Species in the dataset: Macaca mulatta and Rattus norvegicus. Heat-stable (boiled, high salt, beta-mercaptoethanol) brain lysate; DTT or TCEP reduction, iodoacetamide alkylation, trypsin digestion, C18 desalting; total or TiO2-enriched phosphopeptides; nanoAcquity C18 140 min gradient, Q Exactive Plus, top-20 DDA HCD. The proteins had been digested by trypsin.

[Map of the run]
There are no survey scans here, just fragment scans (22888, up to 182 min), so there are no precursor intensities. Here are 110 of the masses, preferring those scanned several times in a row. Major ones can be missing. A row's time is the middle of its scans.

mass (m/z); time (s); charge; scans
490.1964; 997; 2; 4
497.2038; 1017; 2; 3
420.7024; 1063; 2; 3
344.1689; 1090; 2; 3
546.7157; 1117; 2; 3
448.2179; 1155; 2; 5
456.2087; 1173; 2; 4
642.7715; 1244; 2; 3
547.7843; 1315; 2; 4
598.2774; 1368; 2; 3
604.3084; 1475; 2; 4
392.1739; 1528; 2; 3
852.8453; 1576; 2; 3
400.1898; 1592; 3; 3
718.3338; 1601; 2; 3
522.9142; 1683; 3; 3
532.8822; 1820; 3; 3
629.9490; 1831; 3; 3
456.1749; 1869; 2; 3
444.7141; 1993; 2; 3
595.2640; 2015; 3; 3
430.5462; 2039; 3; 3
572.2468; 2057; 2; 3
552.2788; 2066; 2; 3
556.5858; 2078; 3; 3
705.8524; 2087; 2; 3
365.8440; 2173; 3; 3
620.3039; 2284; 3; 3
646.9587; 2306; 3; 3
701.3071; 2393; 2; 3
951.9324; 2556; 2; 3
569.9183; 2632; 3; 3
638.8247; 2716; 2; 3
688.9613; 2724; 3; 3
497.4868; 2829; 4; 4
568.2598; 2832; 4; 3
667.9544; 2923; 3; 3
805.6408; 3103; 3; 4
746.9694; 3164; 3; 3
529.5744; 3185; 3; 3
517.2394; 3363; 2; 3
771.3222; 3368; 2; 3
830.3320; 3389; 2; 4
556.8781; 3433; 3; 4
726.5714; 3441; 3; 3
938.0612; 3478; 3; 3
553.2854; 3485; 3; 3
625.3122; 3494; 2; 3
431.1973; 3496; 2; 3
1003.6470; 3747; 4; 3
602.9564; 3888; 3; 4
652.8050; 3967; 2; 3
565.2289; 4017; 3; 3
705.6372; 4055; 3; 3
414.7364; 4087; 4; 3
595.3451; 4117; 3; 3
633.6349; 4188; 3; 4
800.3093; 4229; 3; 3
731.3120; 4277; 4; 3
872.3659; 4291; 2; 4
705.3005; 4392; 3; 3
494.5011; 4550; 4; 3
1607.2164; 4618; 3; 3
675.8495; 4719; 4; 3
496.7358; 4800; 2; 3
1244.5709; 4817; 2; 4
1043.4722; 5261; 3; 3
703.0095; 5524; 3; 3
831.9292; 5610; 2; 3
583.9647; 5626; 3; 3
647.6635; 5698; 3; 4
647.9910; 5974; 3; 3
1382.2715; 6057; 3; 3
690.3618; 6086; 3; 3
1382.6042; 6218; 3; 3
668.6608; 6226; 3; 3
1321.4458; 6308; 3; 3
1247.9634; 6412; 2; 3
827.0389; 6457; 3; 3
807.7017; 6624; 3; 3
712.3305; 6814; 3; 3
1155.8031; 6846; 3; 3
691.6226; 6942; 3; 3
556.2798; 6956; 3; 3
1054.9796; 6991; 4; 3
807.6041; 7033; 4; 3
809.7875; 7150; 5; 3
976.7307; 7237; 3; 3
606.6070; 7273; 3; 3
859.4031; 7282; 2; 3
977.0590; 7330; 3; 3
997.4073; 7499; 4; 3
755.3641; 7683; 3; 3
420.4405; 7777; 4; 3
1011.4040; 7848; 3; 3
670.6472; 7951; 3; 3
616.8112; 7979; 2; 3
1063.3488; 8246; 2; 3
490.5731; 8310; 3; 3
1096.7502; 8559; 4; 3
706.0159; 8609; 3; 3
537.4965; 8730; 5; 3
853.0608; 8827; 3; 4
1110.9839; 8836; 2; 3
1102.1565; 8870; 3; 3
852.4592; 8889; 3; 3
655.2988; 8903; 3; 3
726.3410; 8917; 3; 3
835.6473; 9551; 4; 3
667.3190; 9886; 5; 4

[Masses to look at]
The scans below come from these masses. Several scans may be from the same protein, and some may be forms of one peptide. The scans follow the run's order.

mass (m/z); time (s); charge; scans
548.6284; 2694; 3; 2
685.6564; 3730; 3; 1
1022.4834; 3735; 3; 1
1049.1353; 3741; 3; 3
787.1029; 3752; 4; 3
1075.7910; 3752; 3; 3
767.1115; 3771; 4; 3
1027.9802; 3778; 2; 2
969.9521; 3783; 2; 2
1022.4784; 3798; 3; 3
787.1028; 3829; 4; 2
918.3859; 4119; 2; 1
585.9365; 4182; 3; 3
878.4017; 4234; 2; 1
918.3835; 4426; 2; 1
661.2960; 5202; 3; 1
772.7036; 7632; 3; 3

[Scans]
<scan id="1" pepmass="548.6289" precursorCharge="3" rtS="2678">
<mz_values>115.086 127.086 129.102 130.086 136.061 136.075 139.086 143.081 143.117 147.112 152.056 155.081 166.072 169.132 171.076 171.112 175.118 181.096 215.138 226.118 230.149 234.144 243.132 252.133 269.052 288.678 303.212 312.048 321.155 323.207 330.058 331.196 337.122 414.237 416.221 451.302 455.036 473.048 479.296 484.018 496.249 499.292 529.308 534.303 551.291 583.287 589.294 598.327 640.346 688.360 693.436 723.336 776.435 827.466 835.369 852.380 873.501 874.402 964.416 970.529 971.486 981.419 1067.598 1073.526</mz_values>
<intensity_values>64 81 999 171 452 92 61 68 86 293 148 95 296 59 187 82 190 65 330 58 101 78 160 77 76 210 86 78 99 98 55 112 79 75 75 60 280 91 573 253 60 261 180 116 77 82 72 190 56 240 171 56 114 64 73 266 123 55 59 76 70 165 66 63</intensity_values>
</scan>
What each peak is:
m/z 129.102: y1-H2O+
m/z 130.086: y1-NH3+
m/z 147.112: y1+
m/z 234.144: y2+
m/z 252.133: internal-GPP
m/z 288.678: b6++
m/z 323.207: internal-PPK
m/z 331.196: y3+
m/z 414.237: y4-H3PO4+
m/z 451.302: a5+
m/z 479.296: b5+
m/z 534.303: y10-H3PO4++
m/z 551.291: y5-H3PO4+
m/z 583.287: y10++
m/z 776.435: y7-H3PO4+
m/z 1067.598: y10-H3PO4+
Ranked matches:
  KGPPVPPPPKHT[Phospho]PSK | 99%
Source protein: Myc box-dependent-interacting protein 1 (Bin1, O08839, Rattus norvegicus)

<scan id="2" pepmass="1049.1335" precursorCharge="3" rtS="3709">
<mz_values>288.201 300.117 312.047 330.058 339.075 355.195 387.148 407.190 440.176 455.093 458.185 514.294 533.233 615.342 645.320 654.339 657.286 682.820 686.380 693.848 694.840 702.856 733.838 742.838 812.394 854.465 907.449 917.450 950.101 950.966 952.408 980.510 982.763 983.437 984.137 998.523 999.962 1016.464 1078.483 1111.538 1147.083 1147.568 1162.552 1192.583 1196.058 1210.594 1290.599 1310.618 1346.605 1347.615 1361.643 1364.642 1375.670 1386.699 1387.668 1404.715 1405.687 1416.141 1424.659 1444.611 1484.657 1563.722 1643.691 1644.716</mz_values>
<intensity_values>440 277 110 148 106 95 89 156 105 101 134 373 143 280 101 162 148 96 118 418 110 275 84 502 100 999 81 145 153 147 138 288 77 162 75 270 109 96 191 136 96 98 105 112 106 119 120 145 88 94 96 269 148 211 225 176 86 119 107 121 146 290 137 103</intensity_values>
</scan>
What each peak is:
m/z 288.201: y2+
m/z 300.117: internal-PSD
m/z 355.195: internal-PEK
m/z 387.148: internal-PSDS
m/z 407.190: internal-PPPD
m/z 458.185: internal-PSDSA
m/z 514.294: y4+
m/z 615.342: y5+
m/z 645.320: y13-H3PO4++
m/z 657.286: b7+
m/z 686.380: y6+
m/z 693.848: y14-H3PO4++
m/z 733.838: y14-H2O++
m/z 742.838: y14++
m/z 854.465: y8+
m/z 980.510: y10-H3PO4+
m/z 982.763: y28+++
m/z 1016.464: parent-H3PO4+++
m/z 1078.483: y10+
m/z 1192.583: y12-H3PO4+
m/z 1196.058: y23-H3PO4++
m/z 1310.618: b13+
m/z 1386.699: y14-H3PO4+
m/z 1424.659: y28-H3PO4++
m/z 1484.657: y14+
m/z 1563.722: b16-H3PO4+
m/z 1643.691: b16-H2O+
Ranked matches:
  AQPSDSAPEKGNKSPS[Phospho]PPPDGS[Phospho]PAATPEIR | 50%
  AQPSDSAPEKGNKS[Phospho]PSPPPDGS[Phospho]PAATPEIR | 35%
  AQPSDSAPEKGNKS[Phospho]PS[Phospho]PPPDGSPAATPEIR | 5%
Source protein: Myc box-dependent-interacting protein 1 (Bin1, O08839, Rattus norvegicus)

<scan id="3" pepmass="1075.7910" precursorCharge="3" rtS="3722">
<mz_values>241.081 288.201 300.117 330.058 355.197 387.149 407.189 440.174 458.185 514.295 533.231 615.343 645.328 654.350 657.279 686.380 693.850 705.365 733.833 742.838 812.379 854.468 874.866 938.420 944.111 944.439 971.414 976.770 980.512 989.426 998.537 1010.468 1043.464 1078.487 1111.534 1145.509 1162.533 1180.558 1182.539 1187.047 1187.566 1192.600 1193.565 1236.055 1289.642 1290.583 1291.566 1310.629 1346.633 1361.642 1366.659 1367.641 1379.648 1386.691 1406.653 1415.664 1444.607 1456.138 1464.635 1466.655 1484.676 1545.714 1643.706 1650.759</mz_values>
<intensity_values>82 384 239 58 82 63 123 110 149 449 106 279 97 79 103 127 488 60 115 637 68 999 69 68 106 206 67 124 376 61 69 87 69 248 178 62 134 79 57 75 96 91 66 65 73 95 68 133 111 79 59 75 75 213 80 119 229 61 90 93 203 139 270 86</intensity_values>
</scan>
What each peak is:
m/z 288.201: y2+
m/z 300.117: internal-PSD
m/z 355.197: internal-PEK
m/z 387.149: internal-PSDS
m/z 407.189: internal-PPPD
m/z 458.185: internal-PSDSA
m/z 514.295: y4+
m/z 615.343: y5+
m/z 645.328: y13-H3PO4++
m/z 654.350: internal-PEKGNK
m/z 657.279: b7+
m/z 686.380: y6+
m/z 693.850: y14-H3PO4++
m/z 733.833: y14-H2O++
m/z 742.838: y14++
m/z 854.468: y8+
m/z 874.866: y16++
m/z 980.512: y10-H3PO4+
m/z 1078.487: y10+
m/z 1182.539: b12+
m/z 1192.600: y12-H3PO4+
m/z 1236.055: y23-H3PO4++
m/z 1289.642: y13-H3PO4+
m/z 1310.629: b13+
m/z 1379.648: b14-H3PO4+
m/z 1386.691: y14-H3PO4+
m/z 1464.635: y28-H3PO4++
m/z 1466.655: y14-H2O+
m/z 1484.676: y14+
m/z 1643.706: b16-H3PO4+
Ranked matches:
  AQPSDSAPEKGNKS[Phospho]PS[Phospho]PPPDGS[Phospho]PAATPEIR | 90%
Source protein: Myc box-dependent-interacting protein 1 (Bin1, O08839, Rattus norvegicus)

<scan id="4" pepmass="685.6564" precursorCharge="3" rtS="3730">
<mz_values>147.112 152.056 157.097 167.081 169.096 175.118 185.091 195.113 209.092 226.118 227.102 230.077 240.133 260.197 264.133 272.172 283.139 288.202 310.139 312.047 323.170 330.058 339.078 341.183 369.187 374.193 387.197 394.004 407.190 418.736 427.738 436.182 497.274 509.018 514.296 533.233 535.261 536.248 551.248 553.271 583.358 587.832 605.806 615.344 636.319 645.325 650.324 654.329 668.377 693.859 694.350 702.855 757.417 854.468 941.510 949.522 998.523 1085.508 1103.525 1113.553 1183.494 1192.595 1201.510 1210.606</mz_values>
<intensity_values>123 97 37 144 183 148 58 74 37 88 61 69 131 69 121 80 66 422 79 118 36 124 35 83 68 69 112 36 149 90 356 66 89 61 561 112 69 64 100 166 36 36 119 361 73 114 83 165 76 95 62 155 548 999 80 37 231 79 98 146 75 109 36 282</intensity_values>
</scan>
Relative to scan 3, the neutral mass is about 1170.40 Da lighter. The peaks in common include that scan's y2+, y4+, y5+ and y8+.
What each peak is:
m/z 157.097: internal-SP-CO
m/z 167.081: internal-SP-H2O
m/z 169.096: internal-PA
m/z 175.118: y1+
m/z 185.091: internal-SP
m/z 195.113: internal-PP
m/z 209.092: internal-PE-H2O
m/z 227.102: internal-PE
m/z 240.133: internal-PAA
m/z 272.172: a3+
m/z 283.139: b3-NH3+
m/z 288.202: y2+
m/z 310.139: internal-PPD
m/z 341.183: internal-PAAT
m/z 369.187: b4-H2O+
m/z 374.193: b8-H3PO4++
m/z 387.197: b4+
m/z 407.190: internal-PPPD
m/z 418.736: y8-H2O++
m/z 427.738: y8++
m/z 497.274: y4-NH3+
m/z 514.296: y4+
m/z 551.248: internal-PPPDGS
m/z 553.271: b6-H3PO4+
m/z 605.806: y12++
m/z 615.344: y5+
m/z 645.325: y13-H2O++
m/z 650.324: b7-H3PO4+
m/z 654.329: y13++
m/z 668.377: y6-H2O+
m/z 694.350: y14-NH3++
m/z 702.855: y14++
m/z 757.417: y7+
m/z 854.468: y8+
m/z 941.510: y9+
m/z 998.523: y10+
m/z 1113.553: y11+
m/z 1192.595: y12-H2O+
m/z 1210.606: y12+
Ranked matches:
  GNKSPS[Phospho]PPPDGSPAATPEIR | 90%
  GNKS[Phospho]PSPPPDGSPAATPEIR | 10%
Source protein: Myc box-dependent-interacting protein 1 (Bin1, O08839, Rattus norvegicus)

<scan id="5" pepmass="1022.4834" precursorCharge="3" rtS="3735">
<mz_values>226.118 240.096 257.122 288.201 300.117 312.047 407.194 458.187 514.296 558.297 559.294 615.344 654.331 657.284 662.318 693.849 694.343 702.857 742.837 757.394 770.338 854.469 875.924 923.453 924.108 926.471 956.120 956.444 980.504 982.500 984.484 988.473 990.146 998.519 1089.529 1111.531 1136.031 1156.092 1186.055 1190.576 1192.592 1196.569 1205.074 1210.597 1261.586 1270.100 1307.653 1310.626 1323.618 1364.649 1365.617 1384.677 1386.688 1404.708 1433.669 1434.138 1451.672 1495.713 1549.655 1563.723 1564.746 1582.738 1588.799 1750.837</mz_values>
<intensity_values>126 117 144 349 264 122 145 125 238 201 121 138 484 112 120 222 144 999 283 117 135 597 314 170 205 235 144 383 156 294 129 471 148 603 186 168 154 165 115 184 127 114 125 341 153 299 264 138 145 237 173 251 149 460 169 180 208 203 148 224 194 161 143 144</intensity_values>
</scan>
Against scan 3, this peptide measures about 159.92 Da lighter. The peaks in common include that scan's b7+, b13+, y2+, y4+, y5+ and y8+.
What each peak is:
m/z 226.118: internal-QP
m/z 288.201: y2+
m/z 300.117: internal-PSD
m/z 407.194: internal-PPPD
m/z 458.187: internal-PSDSA
m/z 514.296: y4+
m/z 615.344: y5+
m/z 654.331: y13++
m/z 657.284: b7+
m/z 693.849: y14-H2O++
m/z 694.343: y14-NH3++
m/z 702.857: y14++
m/z 854.469: y8+
m/z 980.504: y10-H2O+
m/z 998.519: y10+
m/z 1156.092: y23-H3PO4++
m/z 1192.592: y12-H2O+
m/z 1196.569: y23-NH3++
m/z 1205.074: y23++
m/z 1210.597: y12+
m/z 1307.653: y13+
m/z 1310.626: b13+
m/z 1384.677: y28-H3PO4++
m/z 1386.688: y14-H2O+
m/z 1404.708: y14+
m/z 1433.669: y28++
m/z 1563.723: b16-H3PO4+
m/z 1588.799: y16+
Ranked matches:
  AQPSDSAPEKGNKS[Phospho]PSPPPDGSPAATPEIR | 70%
  AQPSDSAPEKGNKSPS[Phospho]PPPDGSPAATPEIR | 20%
Source protein: Myc box-dependent-interacting protein 1 (Bin1, O08839, Rattus norvegicus)

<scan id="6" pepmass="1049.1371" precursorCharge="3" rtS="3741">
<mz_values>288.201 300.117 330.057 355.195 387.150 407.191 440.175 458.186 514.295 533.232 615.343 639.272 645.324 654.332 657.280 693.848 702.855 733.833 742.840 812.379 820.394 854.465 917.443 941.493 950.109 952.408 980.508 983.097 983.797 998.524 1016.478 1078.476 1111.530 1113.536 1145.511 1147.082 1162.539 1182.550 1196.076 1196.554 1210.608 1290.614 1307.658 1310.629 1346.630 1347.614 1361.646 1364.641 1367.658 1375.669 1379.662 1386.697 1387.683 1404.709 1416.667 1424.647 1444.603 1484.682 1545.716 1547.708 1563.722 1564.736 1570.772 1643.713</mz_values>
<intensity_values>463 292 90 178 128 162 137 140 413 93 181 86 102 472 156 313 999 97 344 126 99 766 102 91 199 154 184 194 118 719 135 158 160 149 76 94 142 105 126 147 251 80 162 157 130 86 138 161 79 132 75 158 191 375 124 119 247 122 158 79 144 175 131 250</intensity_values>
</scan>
Against scan 3, the neutral mass is about 79.96 Da lighter. The peaks in common include scan 3's b7+, b12+, b13+, y2+, y4+, y5+ and y8+. Shifted by that mass, divided by the ion's charge: that scan's y10+ to 998.524, y14+ to 1404.709, y14++ to 702.855.
What each peak is:
m/z 288.201: y2+
m/z 300.117: internal-PSD
m/z 355.195: internal-PEK
m/z 387.150: internal-PSDS
m/z 407.191: internal-PPPD
m/z 458.186: internal-PSDSA
m/z 514.295: y4+
m/z 615.343: y5+
m/z 639.272: b7-H2O+
m/z 645.324: y13-H2O++
m/z 654.332: y13++
m/z 657.280: b7+
m/z 693.848: y14-H2O++
m/z 702.855: y14++
m/z 854.465: y8+
m/z 941.493: y9+
m/z 980.508: y10-H2O+
m/z 998.524: y10+
m/z 1016.478: parent-H3PO4+++
m/z 1113.536: y11+
m/z 1182.550: b12+
m/z 1196.076: y23-H3PO4++
m/z 1210.608: y12+
m/z 1290.614: y13-NH3+
m/z 1307.658: y13+
m/z 1310.629: b13+
m/z 1379.662: b14-H3PO4+
m/z 1386.697: y14-H2O+
m/z 1387.683: y14-NH3+
m/z 1404.709: y14+
m/z 1424.647: y28-H3PO4++
m/z 1570.772: y16-H3PO4+
m/z 1643.713: b16-H3PO4+
Ranked matches:
  AQPSDSAPEKGNKS[Phospho]PS[Phospho]PPPDGSPAATPEIR | 99%
Source protein: Myc box-dependent-interacting protein 1 (Bin1, O08839, Rattus norvegicus)

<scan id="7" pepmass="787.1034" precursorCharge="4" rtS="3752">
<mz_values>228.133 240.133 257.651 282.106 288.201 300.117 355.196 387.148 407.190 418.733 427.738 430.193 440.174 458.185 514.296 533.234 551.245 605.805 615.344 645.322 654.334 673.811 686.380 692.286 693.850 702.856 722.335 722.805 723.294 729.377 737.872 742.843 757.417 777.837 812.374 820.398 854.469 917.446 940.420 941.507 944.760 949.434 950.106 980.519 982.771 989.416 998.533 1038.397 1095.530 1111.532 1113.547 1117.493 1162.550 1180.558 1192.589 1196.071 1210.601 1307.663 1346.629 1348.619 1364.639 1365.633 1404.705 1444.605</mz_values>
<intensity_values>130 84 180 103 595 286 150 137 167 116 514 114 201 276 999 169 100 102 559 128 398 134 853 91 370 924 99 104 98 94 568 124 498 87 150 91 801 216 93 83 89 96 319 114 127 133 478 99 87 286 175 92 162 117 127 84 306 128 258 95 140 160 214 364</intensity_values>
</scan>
What each peak is:
m/z 240.133: internal-PAA
m/z 257.651: y4++
m/z 282.106: internal-PSD-H2O
m/z 288.201: y2+
m/z 300.117: internal-PSD
m/z 355.196: internal-PEK
m/z 387.148: internal-PSDS
m/z 407.190: internal-PPPD
m/z 418.733: y8-H2O++
m/z 427.738: y8++
m/z 458.185: internal-PSDSA
m/z 514.296: y4+
m/z 551.245: internal-PPPDGS
m/z 605.805: y12++
m/z 615.344: y5+
m/z 645.322: y13-H2O++
m/z 654.334: y13++
m/z 686.380: y6+
m/z 693.850: y14-H2O++
m/z 702.856: y14++
m/z 757.417: y7+
m/z 777.837: y15-NH3++
m/z 854.469: y8+
m/z 941.507: y9+
m/z 980.519: y10-H2O+
m/z 982.771: y28+++
m/z 1095.530: y11-H2O+
m/z 1113.547: y11+
m/z 1192.589: y12-H2O+
m/z 1196.071: y23-H3PO4++
m/z 1210.601: y12+
m/z 1307.663: y13+
m/z 1404.705: y14+
Ranked matches:
  AQPSDSAPEKGNKS[Phospho]PS[Phospho]PPPDGSPAATPEIR | 45%
  AQPSDS[Phospho]APEKGNKS[Phospho]PSPPPDGSPAATPEIR | 15%
  AQPS[Phospho]DSAPEKGNKS[Phospho]PSPPPDGSPAATPEIR | 10%
  AQPSDS[Phospho]APEKGNKSPS[Phospho]PPPDGSPAATPEIR | 10%
  something else | 20%
Source protein: Myc box-dependent-interacting protein 1 (Bin1, O08839, Rattus norvegicus), if the peptide is right

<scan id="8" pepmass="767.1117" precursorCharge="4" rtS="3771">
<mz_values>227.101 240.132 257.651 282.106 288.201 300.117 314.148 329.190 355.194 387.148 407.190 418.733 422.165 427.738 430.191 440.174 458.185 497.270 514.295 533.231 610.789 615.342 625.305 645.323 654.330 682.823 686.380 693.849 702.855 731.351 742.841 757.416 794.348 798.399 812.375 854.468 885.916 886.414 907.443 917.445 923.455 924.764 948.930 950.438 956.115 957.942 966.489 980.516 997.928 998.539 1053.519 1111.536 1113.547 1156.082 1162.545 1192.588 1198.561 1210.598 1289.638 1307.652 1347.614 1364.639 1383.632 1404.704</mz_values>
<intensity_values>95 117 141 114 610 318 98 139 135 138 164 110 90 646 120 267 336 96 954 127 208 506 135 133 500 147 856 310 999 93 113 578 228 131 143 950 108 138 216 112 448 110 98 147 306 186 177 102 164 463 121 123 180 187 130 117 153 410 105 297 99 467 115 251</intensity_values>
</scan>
Relative to scan 6, this peptide measures about 79.97 Da lighter. The peaks in common include that scan's y5+, y8+, y11+, y12+, y13+, y13++, y14+ and y14++.
What each peak is:
m/z 227.101: internal-PE
m/z 240.132: internal-PAA
m/z 257.651: y4++
m/z 282.106: internal-PSD-H2O
m/z 288.201: y2+
m/z 300.117: internal-PSD
m/z 355.194: internal-PEK
m/z 387.148: internal-PSDS
m/z 407.190: internal-PPPD
m/z 418.733: y8-H2O++
m/z 427.738: y8++
m/z 458.185: internal-PSDSA
m/z 497.270: y4-NH3+
m/z 514.295: y4+
m/z 615.342: y5+
m/z 645.323: y13-H2O++
m/z 654.330: y13++
m/z 686.380: y6+
m/z 693.849: y14-H2O++
m/z 702.855: y14++
m/z 757.416: y7+
m/z 854.468: y8+
m/z 956.115: y28+++
m/z 980.516: y10-H2O+
m/z 1113.547: y11+
m/z 1156.082: y23-H3PO4++
m/z 1192.588: y12-H2O+
m/z 1210.598: y12+
m/z 1289.638: y13-H2O+
m/z 1307.652: y13+
m/z 1404.704: y14+
Ranked matches:
  AQPSDSAPEKGNKS[Phospho]PSPPPDGSPAATPEIR | 50%
  AQPSDSAPEKGNKSPS[Phospho]PPPDGSPAATPEIR | 30%
  something else | 20%
Source protein: Myc box-dependent-interacting protein 1 (Bin1, O08839, Rattus norvegicus), if the peptide is right

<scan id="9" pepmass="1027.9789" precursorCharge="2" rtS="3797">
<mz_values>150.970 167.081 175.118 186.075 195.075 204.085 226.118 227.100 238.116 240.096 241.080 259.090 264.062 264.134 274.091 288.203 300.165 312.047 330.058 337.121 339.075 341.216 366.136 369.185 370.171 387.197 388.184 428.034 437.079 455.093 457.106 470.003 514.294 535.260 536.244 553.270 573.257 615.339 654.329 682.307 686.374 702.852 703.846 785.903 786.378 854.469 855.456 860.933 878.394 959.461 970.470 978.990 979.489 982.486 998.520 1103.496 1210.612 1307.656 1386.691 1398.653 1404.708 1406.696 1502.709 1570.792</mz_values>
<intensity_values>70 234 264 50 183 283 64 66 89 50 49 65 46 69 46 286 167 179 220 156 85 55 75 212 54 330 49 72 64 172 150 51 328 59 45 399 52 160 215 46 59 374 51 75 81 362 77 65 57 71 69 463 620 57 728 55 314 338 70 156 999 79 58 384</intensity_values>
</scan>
Same neutral mass as scan 4, at another charge. The peaks in common include that scan's y2+, y4+, y5+, y8+, y10+, y12+, y13++ and y14++.
What each peak is:
m/z 175.118: y1+
m/z 227.100: internal-PE
m/z 288.203: y2+
m/z 300.165: b3+
m/z 369.185: b4-H2O+
m/z 370.171: b4-NH3+
m/z 387.197: b4+
m/z 514.294: y4+
m/z 553.270: b6-H3PO4+
m/z 615.339: y5+
m/z 654.329: y13++
m/z 686.374: y6+
m/z 702.852: y14++
m/z 785.903: y16-H3PO4++
m/z 854.469: y8+
m/z 878.394: y17++
m/z 959.461: b10-H3PO4+
m/z 978.990: parent-H3PO4++
m/z 979.489: parent-H3PO4++ iso1
m/z 998.520: y10+
m/z 1103.496: b12-H3PO4+
m/z 1210.612: y12+
m/z 1307.656: y13+
m/z 1386.691: y14-H2O+
m/z 1404.708: y14+
m/z 1570.792: y16-H3PO4+
Ranked matches:
  GNKSPS[Phospho]PPPDGSPAATPEIR | 99%
Source protein: Myc box-dependent-interacting protein 1 (Bin1, O08839, Rattus norvegicus)

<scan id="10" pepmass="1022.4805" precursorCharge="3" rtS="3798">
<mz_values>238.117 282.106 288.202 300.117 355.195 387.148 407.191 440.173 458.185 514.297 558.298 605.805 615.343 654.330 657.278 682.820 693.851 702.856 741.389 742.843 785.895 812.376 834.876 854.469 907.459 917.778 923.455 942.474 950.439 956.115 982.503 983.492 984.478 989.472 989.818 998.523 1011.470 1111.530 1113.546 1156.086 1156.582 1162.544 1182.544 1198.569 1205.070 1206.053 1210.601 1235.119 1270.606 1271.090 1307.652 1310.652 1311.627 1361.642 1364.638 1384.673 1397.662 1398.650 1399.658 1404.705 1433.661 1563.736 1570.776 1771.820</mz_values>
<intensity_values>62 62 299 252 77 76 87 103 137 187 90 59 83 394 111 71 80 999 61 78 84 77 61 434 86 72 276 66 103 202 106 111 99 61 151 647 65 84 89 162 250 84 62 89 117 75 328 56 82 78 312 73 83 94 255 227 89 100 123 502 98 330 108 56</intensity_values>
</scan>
Relative to scan 6, the neutral mass is about 79.97 Da lighter. Shared peaks include that scan's y8+, y10+, y11+, y12+, y13+, y13++, y14+ and y14++.
What each peak is:
m/z 282.106: internal-PSD-H2O
m/z 288.202: y2+
m/z 300.117: internal-PSD
m/z 355.195: internal-PEK
m/z 387.148: internal-PSDS
m/z 407.191: internal-PPPD
m/z 458.185: internal-PSDSA
m/z 514.297: y4+
m/z 605.805: y12++
m/z 615.343: y5+
m/z 654.330: y13++
m/z 657.278: b7+
m/z 693.851: y14-H2O++
m/z 702.856: y14++
m/z 785.895: y16-H3PO4++
m/z 834.876: y16++
m/z 854.469: y8+
m/z 956.115: y28+++
m/z 989.818: parent-H3PO4+++
m/z 998.523: y10+
m/z 1011.470: b10+
m/z 1113.546: y11+
m/z 1156.086: y23-H3PO4++
m/z 1156.582: y23-H3PO4++ iso1
m/z 1182.544: b12+
m/z 1205.070: y23++
m/z 1210.601: y12+
m/z 1235.119: y25-H3PO4++
m/z 1307.652: y13+
m/z 1384.673: y28-H3PO4++
m/z 1397.662: b14+
m/z 1404.705: y14+
m/z 1433.661: y28++
m/z 1563.736: b16-H3PO4+
m/z 1570.776: y16-H3PO4+
Ranked matches:
  AQPSDSAPEKGNKSPS[Phospho]PPPDGSPAATPEIR | 98%
Source protein: Myc box-dependent-interacting protein 1 (Bin1, O08839, Rattus norvegicus)

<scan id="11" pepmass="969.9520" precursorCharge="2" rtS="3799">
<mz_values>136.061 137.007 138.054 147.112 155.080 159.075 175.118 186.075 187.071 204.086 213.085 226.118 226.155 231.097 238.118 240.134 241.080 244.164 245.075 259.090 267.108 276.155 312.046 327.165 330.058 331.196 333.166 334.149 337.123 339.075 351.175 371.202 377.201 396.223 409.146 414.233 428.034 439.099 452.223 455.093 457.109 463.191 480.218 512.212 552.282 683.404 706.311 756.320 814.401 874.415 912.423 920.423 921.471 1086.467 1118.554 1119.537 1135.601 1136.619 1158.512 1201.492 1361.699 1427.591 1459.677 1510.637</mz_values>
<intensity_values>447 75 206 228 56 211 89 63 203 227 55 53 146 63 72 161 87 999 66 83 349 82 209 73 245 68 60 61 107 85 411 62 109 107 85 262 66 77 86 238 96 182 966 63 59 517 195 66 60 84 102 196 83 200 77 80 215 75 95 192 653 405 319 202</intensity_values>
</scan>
What each peak is:
m/z 147.112: y1+
m/z 155.080: internal-PG
m/z 159.075: internal-AS
m/z 226.118: internal-PGA
m/z 226.155: y2-H2O+
m/z 244.164: y2+
m/z 267.108: internal-HE
m/z 327.165: internal-PGAT
m/z 333.166: b3-H2O+
m/z 334.149: b3-NH3+
m/z 351.175: b3+
m/z 452.223: y9-H2O++
m/z 463.191: b4-NH3+
m/z 480.218: b4+
m/z 683.404: y7+
m/z 706.311: b6+
m/z 814.401: y17-H3PO4++
m/z 1135.601: y13-H3PO4+
m/z 1158.512: b12-H3PO4+
m/z 1361.699: y15-H3PO4+
m/z 1459.677: y15+
Ranked matches:
  VNHEPEPASGAS[Phospho]PGATIPK | 70%
  VNHEPEPAS[Phospho]GASPGATIPK | 25%
Source protein: Myc box-dependent-interacting protein 1 (Bin1, O08839, Rattus norvegicus)

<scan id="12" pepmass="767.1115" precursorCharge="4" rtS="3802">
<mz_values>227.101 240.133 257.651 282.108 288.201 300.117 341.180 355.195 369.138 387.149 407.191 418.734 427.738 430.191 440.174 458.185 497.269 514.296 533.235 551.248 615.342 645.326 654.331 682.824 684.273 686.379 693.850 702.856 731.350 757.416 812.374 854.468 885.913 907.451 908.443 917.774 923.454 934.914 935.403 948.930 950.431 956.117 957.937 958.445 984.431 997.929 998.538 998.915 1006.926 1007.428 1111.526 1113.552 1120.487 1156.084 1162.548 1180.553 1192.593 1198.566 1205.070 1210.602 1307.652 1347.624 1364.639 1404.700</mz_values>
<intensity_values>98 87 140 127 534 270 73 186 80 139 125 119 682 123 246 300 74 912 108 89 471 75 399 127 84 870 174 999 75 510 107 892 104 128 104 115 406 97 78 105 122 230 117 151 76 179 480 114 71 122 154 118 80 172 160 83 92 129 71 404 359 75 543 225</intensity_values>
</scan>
Same neutral mass as scan 10, at another charge and at about the same time. A modification may sit on another residue here, which would move the fragments between the two sites. Shared peaks include that scan's y11+, y12+, y13+, y13++, y14+, y14++, y23++ and y28+++.
What each peak is:
m/z 227.101: internal-PE
m/z 240.133: internal-PAA
m/z 257.651: y4++
m/z 282.108: internal-PSD-H2O
m/z 288.201: y2+
m/z 300.117: internal-PSD
m/z 341.180: internal-PAAT
m/z 355.195: internal-PEK
m/z 387.149: internal-PSDS
m/z 407.191: internal-PPPD
m/z 418.734: y8-H2O++
m/z 427.738: y8++
m/z 458.185: internal-PSDSA
m/z 497.269: y4-NH3+
m/z 514.296: y4+
m/z 615.342: y5+
m/z 645.326: y13-H2O++
m/z 654.331: y13++
m/z 686.379: y6+
m/z 693.850: y14-H2O++
m/z 702.856: y14++
m/z 757.416: y7+
m/z 854.468: y8+
m/z 956.117: y28+++
m/z 1113.552: y11+
m/z 1156.084: y23-H3PO4++
m/z 1192.593: y12-H2O+
m/z 1205.070: y23++
m/z 1210.602: y12+
m/z 1307.652: y13+
m/z 1404.700: y14+
Ranked matches:
  AQPSDSAPEKGNKS[Phospho]PSPPPDGSPAATPEIR | 60%
  AQPSDSAPEKGNKSPS[Phospho]PPPDGSPAATPEIR | 25%
  something else | 15%
Source protein: Myc box-dependent-interacting protein 1 (Bin1, O08839, Rattus norvegicus)

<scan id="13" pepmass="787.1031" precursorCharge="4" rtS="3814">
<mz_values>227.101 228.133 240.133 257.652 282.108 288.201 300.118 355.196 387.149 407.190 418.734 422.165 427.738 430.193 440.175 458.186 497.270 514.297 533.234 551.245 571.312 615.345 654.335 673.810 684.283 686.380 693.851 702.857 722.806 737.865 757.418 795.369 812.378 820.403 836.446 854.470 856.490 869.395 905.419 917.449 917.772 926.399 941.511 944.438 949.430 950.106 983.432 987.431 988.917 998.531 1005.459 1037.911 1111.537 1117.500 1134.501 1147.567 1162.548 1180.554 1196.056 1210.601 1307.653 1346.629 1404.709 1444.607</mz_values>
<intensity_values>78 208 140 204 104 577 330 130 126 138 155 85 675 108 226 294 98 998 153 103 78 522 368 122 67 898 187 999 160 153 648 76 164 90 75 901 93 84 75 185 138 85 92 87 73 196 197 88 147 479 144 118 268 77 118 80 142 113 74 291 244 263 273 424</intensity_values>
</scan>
Same neutral mass as scan 6, at another charge. Recurring here: scan 6's y5+, y8+, y10+, y12+, y13+, y13++, y14+ and y14++.
What each peak is:
m/z 227.101: internal-PE
m/z 240.133: internal-PAA
m/z 257.652: y4++
m/z 282.108: internal-PSD-H2O
m/z 288.201: y2+
m/z 300.118: internal-PSD
m/z 355.196: internal-PEK
m/z 387.149: internal-PSDS
m/z 407.190: internal-PPPD
m/z 418.734: y8-H2O++
m/z 427.738: y8++
m/z 458.186: internal-PSDSA
m/z 497.270: y4-NH3+
m/z 514.297: y4+
m/z 551.245: internal-PPPDGS
m/z 615.345: y5+
m/z 654.335: y13++
m/z 686.380: y6+
m/z 693.851: y14-H2O++
m/z 702.857: y14++
m/z 757.418: y7+
m/z 854.470: y8+
m/z 869.395: y17-H3PO4++
m/z 998.531: y10+
m/z 1196.056: y23-H3PO4++
m/z 1210.601: y12+
m/z 1307.653: y13+
m/z 1404.709: y14+
Ranked matches:
  AQPSDSAPEKGNKS[Phospho]PS[Phospho]PPPDGSPAATPEIR | 60%
  AQPSDS[Phospho]APEKGNKS[Phospho]PSPPPDGSPAATPEIR | 10%
  AQPS[Phospho]DSAPEKGNKS[Phospho]PSPPPDGSPAATPEIR | 5%
  AQPSDS[Phospho]APEKGNKSPS[Phospho]PPPDGSPAATPEIR | 5%
  something else | 20%
Source protein: Myc box-dependent-interacting protein 1 (Bin1, O08839, Rattus norvegicus)

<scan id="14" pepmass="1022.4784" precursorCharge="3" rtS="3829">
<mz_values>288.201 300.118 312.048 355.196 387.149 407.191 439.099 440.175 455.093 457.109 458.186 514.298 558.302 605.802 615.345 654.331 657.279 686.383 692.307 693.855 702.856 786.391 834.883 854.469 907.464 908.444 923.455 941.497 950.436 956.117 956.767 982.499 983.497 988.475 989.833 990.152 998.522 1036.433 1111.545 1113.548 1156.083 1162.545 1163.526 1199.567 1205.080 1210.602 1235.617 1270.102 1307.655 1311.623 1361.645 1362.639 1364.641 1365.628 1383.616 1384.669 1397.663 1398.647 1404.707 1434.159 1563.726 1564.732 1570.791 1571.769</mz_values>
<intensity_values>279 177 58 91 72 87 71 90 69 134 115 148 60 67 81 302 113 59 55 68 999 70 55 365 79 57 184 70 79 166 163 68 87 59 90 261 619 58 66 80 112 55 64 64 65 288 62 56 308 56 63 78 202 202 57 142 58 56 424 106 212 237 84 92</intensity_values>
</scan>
Same precursor as scan 10. Recurring here: that scan's y12++, y13+, y13++, y14+, y14++, y16++, y23++ and y28+++.
What each peak is:
m/z 288.201: y2+
m/z 300.118: internal-PSD
m/z 355.196: internal-PEK
m/z 387.149: internal-PSDS
m/z 407.191: internal-PPPD
m/z 458.186: internal-PSDSA
m/z 514.298: y4+
m/z 605.802: y12++
m/z 615.345: y5+
m/z 654.331: y13++
m/z 657.279: b7+
m/z 686.383: y6+
m/z 693.855: y14-H2O++
m/z 702.856: y14++
m/z 834.883: y16++
m/z 854.469: y8+
m/z 941.497: y9+
m/z 956.117: y28+++
m/z 998.522: y10+
m/z 1113.548: y11+
m/z 1156.083: y23-H3PO4++
m/z 1205.080: y23++
m/z 1210.602: y12+
m/z 1307.655: y13+
m/z 1384.669: y28-H3PO4++
m/z 1397.663: b14+
m/z 1404.707: y14+
m/z 1563.726: b16-H3PO4+
m/z 1564.732: b16-H3PO4+ iso1
m/z 1570.791: y16-H3PO4+
Ranked matches:
  AQPSDSAPEKGNKSPS[Phospho]PPPDGSPAATPEIR | 85%
  something else | 15%
Source protein: Myc box-dependent-interacting protein 1 (Bin1, O08839, Rattus norvegicus)

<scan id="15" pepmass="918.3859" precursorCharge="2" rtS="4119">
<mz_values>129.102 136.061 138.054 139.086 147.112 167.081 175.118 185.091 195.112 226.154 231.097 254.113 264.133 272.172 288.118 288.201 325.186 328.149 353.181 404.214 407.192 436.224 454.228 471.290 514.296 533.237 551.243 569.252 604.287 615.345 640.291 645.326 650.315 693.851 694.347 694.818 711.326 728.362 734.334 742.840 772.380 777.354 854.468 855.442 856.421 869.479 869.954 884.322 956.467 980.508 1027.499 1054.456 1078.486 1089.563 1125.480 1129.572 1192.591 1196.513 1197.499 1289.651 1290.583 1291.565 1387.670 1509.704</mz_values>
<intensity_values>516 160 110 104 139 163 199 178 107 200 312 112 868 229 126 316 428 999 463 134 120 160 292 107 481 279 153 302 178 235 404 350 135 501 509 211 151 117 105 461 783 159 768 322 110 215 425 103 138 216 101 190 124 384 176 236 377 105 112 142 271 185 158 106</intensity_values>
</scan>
Compared with scan 9, the neutral mass is about 219.19 Da lighter. Shared peaks include scan 9's y1+, y2+, y4+, y5+ and y8+.
What each peak is:
m/z 167.081: b2-H2O+
m/z 175.118: y1+
m/z 185.091: b2+
m/z 254.113: b3-H3PO4+
m/z 288.201: y2+
m/z 328.149: internal-TPE
m/z 407.192: internal-PPPD
m/z 514.296: y4+
m/z 615.345: y5+
m/z 645.326: y13-H3PO4++
m/z 693.851: y14-H3PO4++
m/z 694.347: y14-H3PO4++ iso1
m/z 734.334: y14-NH3++
m/z 742.840: y14++
m/z 777.354: y15-H3PO4++
m/z 854.468: y8+
m/z 884.322: b9-H3PO4+
m/z 980.508: y10-H3PO4+
m/z 1078.486: y10+
m/z 1192.591: y12-H3PO4+
m/z 1289.651: y13-H3PO4+
Ranked matches:
  SPS[Phospho]PPPDGS[Phospho]PAATPEIR | 90%
  S[Phospho]PSPPPDGS[Phospho]PAATPEIR | 5%
Source protein: Myc box-dependent-interacting protein 1 (Bin1, O08839, Rattus norvegicus)

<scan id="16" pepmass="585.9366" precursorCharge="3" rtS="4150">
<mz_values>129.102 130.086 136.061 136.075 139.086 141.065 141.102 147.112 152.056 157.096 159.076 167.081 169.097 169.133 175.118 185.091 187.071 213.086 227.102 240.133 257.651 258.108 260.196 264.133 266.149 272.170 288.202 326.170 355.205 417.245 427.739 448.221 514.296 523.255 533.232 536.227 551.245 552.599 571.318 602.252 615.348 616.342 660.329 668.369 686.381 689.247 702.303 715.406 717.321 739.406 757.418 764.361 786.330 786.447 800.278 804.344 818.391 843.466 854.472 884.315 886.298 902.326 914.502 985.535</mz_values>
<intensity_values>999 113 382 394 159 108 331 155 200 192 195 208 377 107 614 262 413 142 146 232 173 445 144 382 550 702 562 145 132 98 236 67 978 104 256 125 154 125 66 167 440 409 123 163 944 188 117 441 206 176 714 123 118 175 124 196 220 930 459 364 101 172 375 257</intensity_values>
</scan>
Relative to scan 15, this peptide measures about 79.97 Da lighter. Recurring here: that scan's b2+, y1+, y2+, y4+, y5+ and y8+.
What each peak is:
m/z 157.096: a2+
m/z 167.081: b2-H2O+
m/z 175.118: y1+
m/z 185.091: b2+
m/z 240.133: internal-PAA
m/z 257.651: y4++
m/z 288.202: y2+
m/z 417.245: y3+
m/z 427.739: y8++
m/z 448.221: b5-H3PO4+
m/z 514.296: y4+
m/z 551.245: internal-PPPDGS
m/z 615.348: y5+
m/z 668.369: y6-H2O+
m/z 686.381: y6+
m/z 717.321: b8-H3PO4+
m/z 739.406: y7-H2O+
m/z 757.418: y7+
m/z 804.344: b9-H3PO4+
m/z 854.472: y8+
m/z 884.315: b9-H2O+
m/z 902.326: b9+
Ranked matches:
  SPS[Phospho]PPPDGSPAATPEIR | 60%
  S[Phospho]PSPPPDGSPAATPEIR | 35%
  SPSPPPDGS[Phospho]PAATPEIR | 5%
Source protein: Myc box-dependent-interacting protein 1 (Bin1, O08839, Rattus norvegicus)

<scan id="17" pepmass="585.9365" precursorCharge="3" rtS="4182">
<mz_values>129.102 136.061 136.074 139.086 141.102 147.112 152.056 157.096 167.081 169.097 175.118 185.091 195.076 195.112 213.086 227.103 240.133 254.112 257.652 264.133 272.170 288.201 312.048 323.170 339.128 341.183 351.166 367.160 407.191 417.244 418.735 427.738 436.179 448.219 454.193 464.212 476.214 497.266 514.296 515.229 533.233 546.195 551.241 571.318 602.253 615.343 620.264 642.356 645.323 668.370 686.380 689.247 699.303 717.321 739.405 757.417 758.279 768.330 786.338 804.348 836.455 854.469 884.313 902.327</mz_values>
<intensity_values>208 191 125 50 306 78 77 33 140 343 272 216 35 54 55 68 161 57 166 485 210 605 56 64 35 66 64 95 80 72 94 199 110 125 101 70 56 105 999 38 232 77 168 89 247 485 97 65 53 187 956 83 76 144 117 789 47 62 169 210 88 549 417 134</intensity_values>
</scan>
Compared with scan 15, the neutral mass is about 79.97 Da lighter. The peaks in common include that scan's b2+, y1+, y2+, y4+, y5+ and y8+.
What each peak is:
m/z 141.102: internal-PA-CO
m/z 157.096: a2+
m/z 167.081: b2-H2O+
m/z 169.097: internal-PA
m/z 175.118: y1+
m/z 185.091: b2+
m/z 195.112: internal-PP
m/z 213.086: internal-PD
m/z 227.103: internal-PE
m/z 240.133: internal-PAA
m/z 254.112: b3-H3PO4+
m/z 257.652: y4++
m/z 288.201: y2+
m/z 341.183: internal-PAAT
m/z 351.166: b4-H3PO4+
m/z 367.160: internal-PPDG
m/z 407.191: internal-PPPD
m/z 417.244: y3+
m/z 418.735: y8-H2O++
m/z 427.738: y8++
m/z 448.219: b5-H3PO4+
m/z 454.193: internal-PPDGS
m/z 464.212: internal-PPPDG
m/z 497.266: y4-NH3+
m/z 514.296: y4+
m/z 546.195: b5+
m/z 551.241: internal-PPPDGS
m/z 615.343: y5+
m/z 645.323: y13-H2O++
m/z 668.370: y6-H2O+
m/z 686.380: y6+
m/z 717.321: b8-H3PO4+
m/z 739.405: y7-H2O+
m/z 757.417: y7+
m/z 758.279: b7+
m/z 804.348: b9-H3PO4+
m/z 836.455: y8-H2O+
m/z 854.469: y8+
m/z 884.313: b9-H2O+
m/z 902.327: b9+
Ranked matches:
  SPS[Phospho]PPPDGSPAATPEIR | 65%
  S[Phospho]PSPPPDGSPAATPEIR | 30%
Source protein: Myc box-dependent-interacting protein 1 (Bin1, O08839, Rattus norvegicus)

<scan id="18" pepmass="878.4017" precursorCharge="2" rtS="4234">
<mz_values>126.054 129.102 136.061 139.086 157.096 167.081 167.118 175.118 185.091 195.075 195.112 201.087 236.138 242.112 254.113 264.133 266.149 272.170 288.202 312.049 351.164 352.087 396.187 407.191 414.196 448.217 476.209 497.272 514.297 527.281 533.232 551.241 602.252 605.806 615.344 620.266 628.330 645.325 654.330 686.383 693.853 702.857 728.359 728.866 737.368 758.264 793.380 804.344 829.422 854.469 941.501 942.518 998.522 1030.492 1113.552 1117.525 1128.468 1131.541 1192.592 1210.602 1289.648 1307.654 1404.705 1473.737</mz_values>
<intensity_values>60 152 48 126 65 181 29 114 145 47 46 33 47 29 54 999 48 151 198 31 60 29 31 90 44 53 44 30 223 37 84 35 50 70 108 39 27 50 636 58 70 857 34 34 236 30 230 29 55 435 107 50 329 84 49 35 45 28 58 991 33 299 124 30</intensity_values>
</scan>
Relative to scan 15, this peptide measures about 79.97 Da lighter. Shared peaks include scan 15's b2+, y1+, y2+, y4+, y5+ and y8+. Moved by the same mass, divided by the ion's charge: scan 15's y10+ to 998.522, y14++ to 702.857.
What each peak is:
m/z 157.096: a2+
m/z 167.081: b2-H2O+
m/z 167.118: internal-PP-CO
m/z 175.118: y1+
m/z 185.091: b2+
m/z 195.112: internal-PP
m/z 242.112: internal-GSP
m/z 254.113: b3-H3PO4+
m/z 288.202: y2+
m/z 351.164: b4-H3PO4+
m/z 352.087: b3+
m/z 407.191: internal-PPPD
m/z 448.217: b5-H3PO4+
m/z 497.272: y4-NH3+
m/z 514.297: y4+
m/z 551.241: internal-PPPDGS
m/z 605.806: y12++
m/z 615.344: y5+
m/z 645.325: y13-H2O++
m/z 654.330: y13++
m/z 686.383: y6+
m/z 693.853: y14-H2O++
m/z 702.857: y14++
m/z 737.368: y15-H3PO4++
m/z 804.344: b9-H3PO4+
m/z 854.469: y8+
m/z 941.501: y9+
m/z 998.522: y10+
m/z 1113.552: y11+
m/z 1192.592: y12-H2O+
m/z 1210.602: y12+
m/z 1289.648: y13-H2O+
m/z 1307.654: y13+
m/z 1404.705: y14+
m/z 1473.737: y15-H3PO4+
Ranked matches:
  SPS[Phospho]PPPDGSPAATPEIR | 95%
Source protein: Myc box-dependent-interacting protein 1 (Bin1, O08839, Rattus norvegicus)

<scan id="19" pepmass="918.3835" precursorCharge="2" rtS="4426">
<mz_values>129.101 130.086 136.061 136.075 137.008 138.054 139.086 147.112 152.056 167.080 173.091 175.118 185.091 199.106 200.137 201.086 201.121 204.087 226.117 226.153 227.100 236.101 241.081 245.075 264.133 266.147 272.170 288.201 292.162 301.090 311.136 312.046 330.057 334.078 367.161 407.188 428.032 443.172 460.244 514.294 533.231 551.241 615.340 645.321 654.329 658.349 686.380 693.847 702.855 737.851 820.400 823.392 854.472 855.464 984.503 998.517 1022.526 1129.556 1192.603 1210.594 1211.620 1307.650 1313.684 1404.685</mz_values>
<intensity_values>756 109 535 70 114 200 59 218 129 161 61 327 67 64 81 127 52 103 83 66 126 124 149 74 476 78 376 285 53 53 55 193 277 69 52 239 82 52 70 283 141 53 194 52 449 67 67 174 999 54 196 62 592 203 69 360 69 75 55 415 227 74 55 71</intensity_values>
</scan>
The same precursor as scan 15, but 5 min later. A modification may sit on another residue here, which would move the fragments between the two sites. Shared peaks include that scan's y1+, y2+, y4+, y5+ and y8+.
What each peak is:
m/z 167.080: b2-H3PO4+
m/z 173.091: internal-AT
m/z 175.118: y1+
m/z 185.091: internal-SP
m/z 199.106: internal-TP
m/z 227.100: internal-PE
m/z 288.201: y2+
m/z 292.162: internal-PPP
m/z 334.078: b3-H3PO4+
m/z 367.161: internal-PPDG
m/z 407.188: internal-PPPD
m/z 514.294: y4+
m/z 551.241: internal-PPPDGS
m/z 615.340: y5+
m/z 645.321: y13-H2O++
m/z 654.329: y13++
m/z 686.380: y6+
m/z 693.847: y14-H2O++
m/z 702.855: y14++
m/z 854.472: y8+
m/z 998.517: y10+
m/z 1192.603: y12-H2O+
m/z 1210.594: y12+
m/z 1307.650: y13+
m/z 1404.685: y14+
Ranked matches:
  S[Phospho]PS[Phospho]PPPDGSPAATPEIR | 99%
Source protein: Myc box-dependent-interacting protein 1 (Bin1, O08839, Rattus norvegicus)

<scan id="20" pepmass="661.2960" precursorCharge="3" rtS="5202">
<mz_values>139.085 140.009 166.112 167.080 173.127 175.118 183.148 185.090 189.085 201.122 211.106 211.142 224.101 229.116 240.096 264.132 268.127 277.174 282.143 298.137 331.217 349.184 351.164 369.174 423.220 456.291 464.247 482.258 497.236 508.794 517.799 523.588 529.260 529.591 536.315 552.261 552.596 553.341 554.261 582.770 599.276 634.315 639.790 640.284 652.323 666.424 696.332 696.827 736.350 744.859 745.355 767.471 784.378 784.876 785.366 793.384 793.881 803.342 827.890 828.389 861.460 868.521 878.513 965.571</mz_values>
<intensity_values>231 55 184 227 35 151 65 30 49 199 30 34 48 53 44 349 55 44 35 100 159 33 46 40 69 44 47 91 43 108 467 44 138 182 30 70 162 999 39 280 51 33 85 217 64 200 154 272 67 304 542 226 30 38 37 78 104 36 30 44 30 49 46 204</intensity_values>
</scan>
What each peak is: none
Ranked matches: not identified

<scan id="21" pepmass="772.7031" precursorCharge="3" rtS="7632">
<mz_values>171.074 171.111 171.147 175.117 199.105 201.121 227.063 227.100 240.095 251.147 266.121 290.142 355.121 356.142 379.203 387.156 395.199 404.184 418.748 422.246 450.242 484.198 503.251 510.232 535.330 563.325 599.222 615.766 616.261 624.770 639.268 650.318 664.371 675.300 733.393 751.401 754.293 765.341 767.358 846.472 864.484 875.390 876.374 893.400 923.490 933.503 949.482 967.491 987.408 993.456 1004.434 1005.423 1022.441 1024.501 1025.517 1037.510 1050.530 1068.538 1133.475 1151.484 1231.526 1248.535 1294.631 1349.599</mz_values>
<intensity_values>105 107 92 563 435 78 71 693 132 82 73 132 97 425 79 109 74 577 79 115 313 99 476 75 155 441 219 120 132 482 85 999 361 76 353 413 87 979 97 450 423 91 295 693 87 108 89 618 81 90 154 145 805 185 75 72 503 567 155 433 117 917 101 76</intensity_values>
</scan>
What each peak is:
m/z 171.111: internal-LG
m/z 175.117: y1+
m/z 199.105: internal-TP
m/z 201.121: internal-SI
m/z 227.100: internal-PE
m/z 251.147: internal-HL
m/z 266.121: internal-GAH
m/z 290.142: y2+
m/z 356.142: internal-PEE
m/z 379.203: internal-LGAH
m/z 387.156: y3-NH3+
m/z 404.184: y3+
m/z 422.246: a5+
m/z 450.242: b5+
m/z 484.198: internal-PEEQ
m/z 503.251: y4+
m/z 535.330: a6+
m/z 563.325: b6+
m/z 599.222: internal-PEEQD
m/z 615.766: y10-H2O++
m/z 616.261: y10-NH3++
m/z 624.770: y10++
m/z 650.318: y5+
m/z 664.371: b7+
m/z 675.300: y11++
m/z 733.393: b8-H2O+
m/z 751.401: b8+
m/z 765.341: y6+
m/z 767.358: b15-H2O++
m/z 846.472: b9-H2O+
m/z 864.484: b9+
m/z 875.390: y7-H2O+
m/z 876.374: y7-NH3+
m/z 893.400: y7+
m/z 949.482: b10-H2O+
m/z 967.491: b10+
m/z 1004.434: y8-H2O+
m/z 1005.423: y8-NH3+
m/z 1022.441: y8+
m/z 1050.530: b11-H2O+
m/z 1068.538: b11+
m/z 1133.475: y9-H2O+
m/z 1151.484: y9+
m/z 1248.535: y10+
m/z 1294.631: b13+
Ranked matches:
  ALGAHLTSICTPEEQDFVNDR | 99%
Source protein: Brevican core protein (Bcan, P55068, Rattus norvegicus)

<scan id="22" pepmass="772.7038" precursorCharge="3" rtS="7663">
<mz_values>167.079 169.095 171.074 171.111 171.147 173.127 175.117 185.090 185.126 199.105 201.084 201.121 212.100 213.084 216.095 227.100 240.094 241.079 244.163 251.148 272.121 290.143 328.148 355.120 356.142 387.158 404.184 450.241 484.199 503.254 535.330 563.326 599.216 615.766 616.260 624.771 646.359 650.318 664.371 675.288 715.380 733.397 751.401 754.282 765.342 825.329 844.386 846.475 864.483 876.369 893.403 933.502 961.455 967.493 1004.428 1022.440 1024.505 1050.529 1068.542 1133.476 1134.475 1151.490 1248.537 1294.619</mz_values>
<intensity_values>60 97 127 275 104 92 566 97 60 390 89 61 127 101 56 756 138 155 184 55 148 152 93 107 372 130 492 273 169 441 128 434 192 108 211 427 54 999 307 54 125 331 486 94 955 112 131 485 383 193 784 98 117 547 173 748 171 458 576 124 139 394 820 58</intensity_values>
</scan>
The same precursor as scan 21. The peaks in common include that scan's y5+, y6+, y7+, y8+, y9+, y10+, y10++ and y11++.
What each peak is:
m/z 171.111: internal-LG
m/z 173.127: internal-SI-CO
m/z 175.117: y1+
m/z 185.126: b2+
m/z 199.105: internal-TP
m/z 201.121: internal-SI
m/z 227.100: internal-PE
m/z 251.148: internal-HL
m/z 290.143: y2+
m/z 328.148: internal-TPE
m/z 356.142: internal-PEE
m/z 387.158: y3-NH3+
m/z 404.184: y3+
m/z 450.241: b5+
m/z 484.199: internal-PEEQ
m/z 503.254: y4+
m/z 535.330: a6+
m/z 563.326: b6+
m/z 615.766: y10-H2O++
m/z 616.260: y10-NH3++
m/z 624.771: y10++
m/z 646.359: b7-H2O+
m/z 650.318: y5+
m/z 664.371: b7+
m/z 675.288: y11++
m/z 733.397: b8-H2O+
m/z 751.401: b8+
m/z 765.342: y6+
m/z 846.475: b9-H2O+
m/z 864.483: b9+
m/z 876.369: y7-NH3+
m/z 893.403: y7+
m/z 967.493: b10+
m/z 1004.428: y8-H2O+
m/z 1022.440: y8+
m/z 1050.529: b11-H2O+
m/z 1068.542: b11+
m/z 1133.476: y9-H2O+
m/z 1134.475: y9-H2O+ iso1
m/z 1151.490: y9+
m/z 1248.537: y10+
Ranked matches:
  ALGAHLTSICTPEEQDFVNDR | 99%
Source protein: Brevican core protein (Bcan, P55068, Rattus norvegicus)

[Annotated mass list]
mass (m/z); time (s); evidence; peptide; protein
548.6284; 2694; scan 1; KGPPVPPPPKHT[Phospho]PSK; Bin1
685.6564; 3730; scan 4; GNKSPS[Phospho]PPPDGSPAATPEIR (site uncertain); Bin1
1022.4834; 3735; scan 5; AQPSDSAPEKGNKS[Phospho]PSPPPDGSPAATPEIR (site uncertain); Bin1
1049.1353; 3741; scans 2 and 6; AQPSDSAPEKGNKS[Phospho]PS[Phospho]PPPDGSPAATPEIR; Bin1
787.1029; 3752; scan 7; AQPSDSAPEKGNKS[Phospho]PS[Phospho]PPPDGSPAATPEIR (only a guess); Bin1, if the peptide is right
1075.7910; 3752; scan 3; AQPSDSAPEKGNKS[Phospho]PS[Phospho]PPPDGS[Phospho]PAATPEIR; Bin1
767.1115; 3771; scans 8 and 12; AQPSDSAPEKGNKS[Phospho]PSPPPDGSPAATPEIR (site uncertain); Bin1
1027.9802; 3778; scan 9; GNKSPS[Phospho]PPPDGSPAATPEIR; Bin1
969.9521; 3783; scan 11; VNHEPEPASGAS[Phospho]PGATIPK (site uncertain); Bin1
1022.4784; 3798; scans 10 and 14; AQPSDSAPEKGNKSPS[Phospho]PPPDGSPAATPEIR; Bin1
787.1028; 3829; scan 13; AQPSDSAPEKGNKS[Phospho]PS[Phospho]PPPDGSPAATPEIR (site uncertain); Bin1
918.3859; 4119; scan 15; SPS[Phospho]PPPDGS[Phospho]PAATPEIR (site uncertain); Bin1
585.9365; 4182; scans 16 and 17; SPS[Phospho]PPPDGSPAATPEIR (site uncertain); Bin1
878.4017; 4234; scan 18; SPS[Phospho]PPPDGSPAATPEIR; Bin1
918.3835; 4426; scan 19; S[Phospho]PS[Phospho]PPPDGSPAATPEIR; Bin1
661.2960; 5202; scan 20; no label; -
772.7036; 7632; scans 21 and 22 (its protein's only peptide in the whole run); ALGAHLTSICTPEEQDFVNDR; Bcan (rests on one peptide)

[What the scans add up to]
- Scans 1, 2, 3, 4, 5, 6, 9, 10, 11, 12, 13, 14, 15, 16, 17, 18 and 19: 5 peptides of Myc box-dependent-interacting protein 1 (Bin1, O08839, Rattus norvegicus). These scans cover residues 283-331 and 338-352 of its 588 residues. Scans 7 and 8 may belong here too.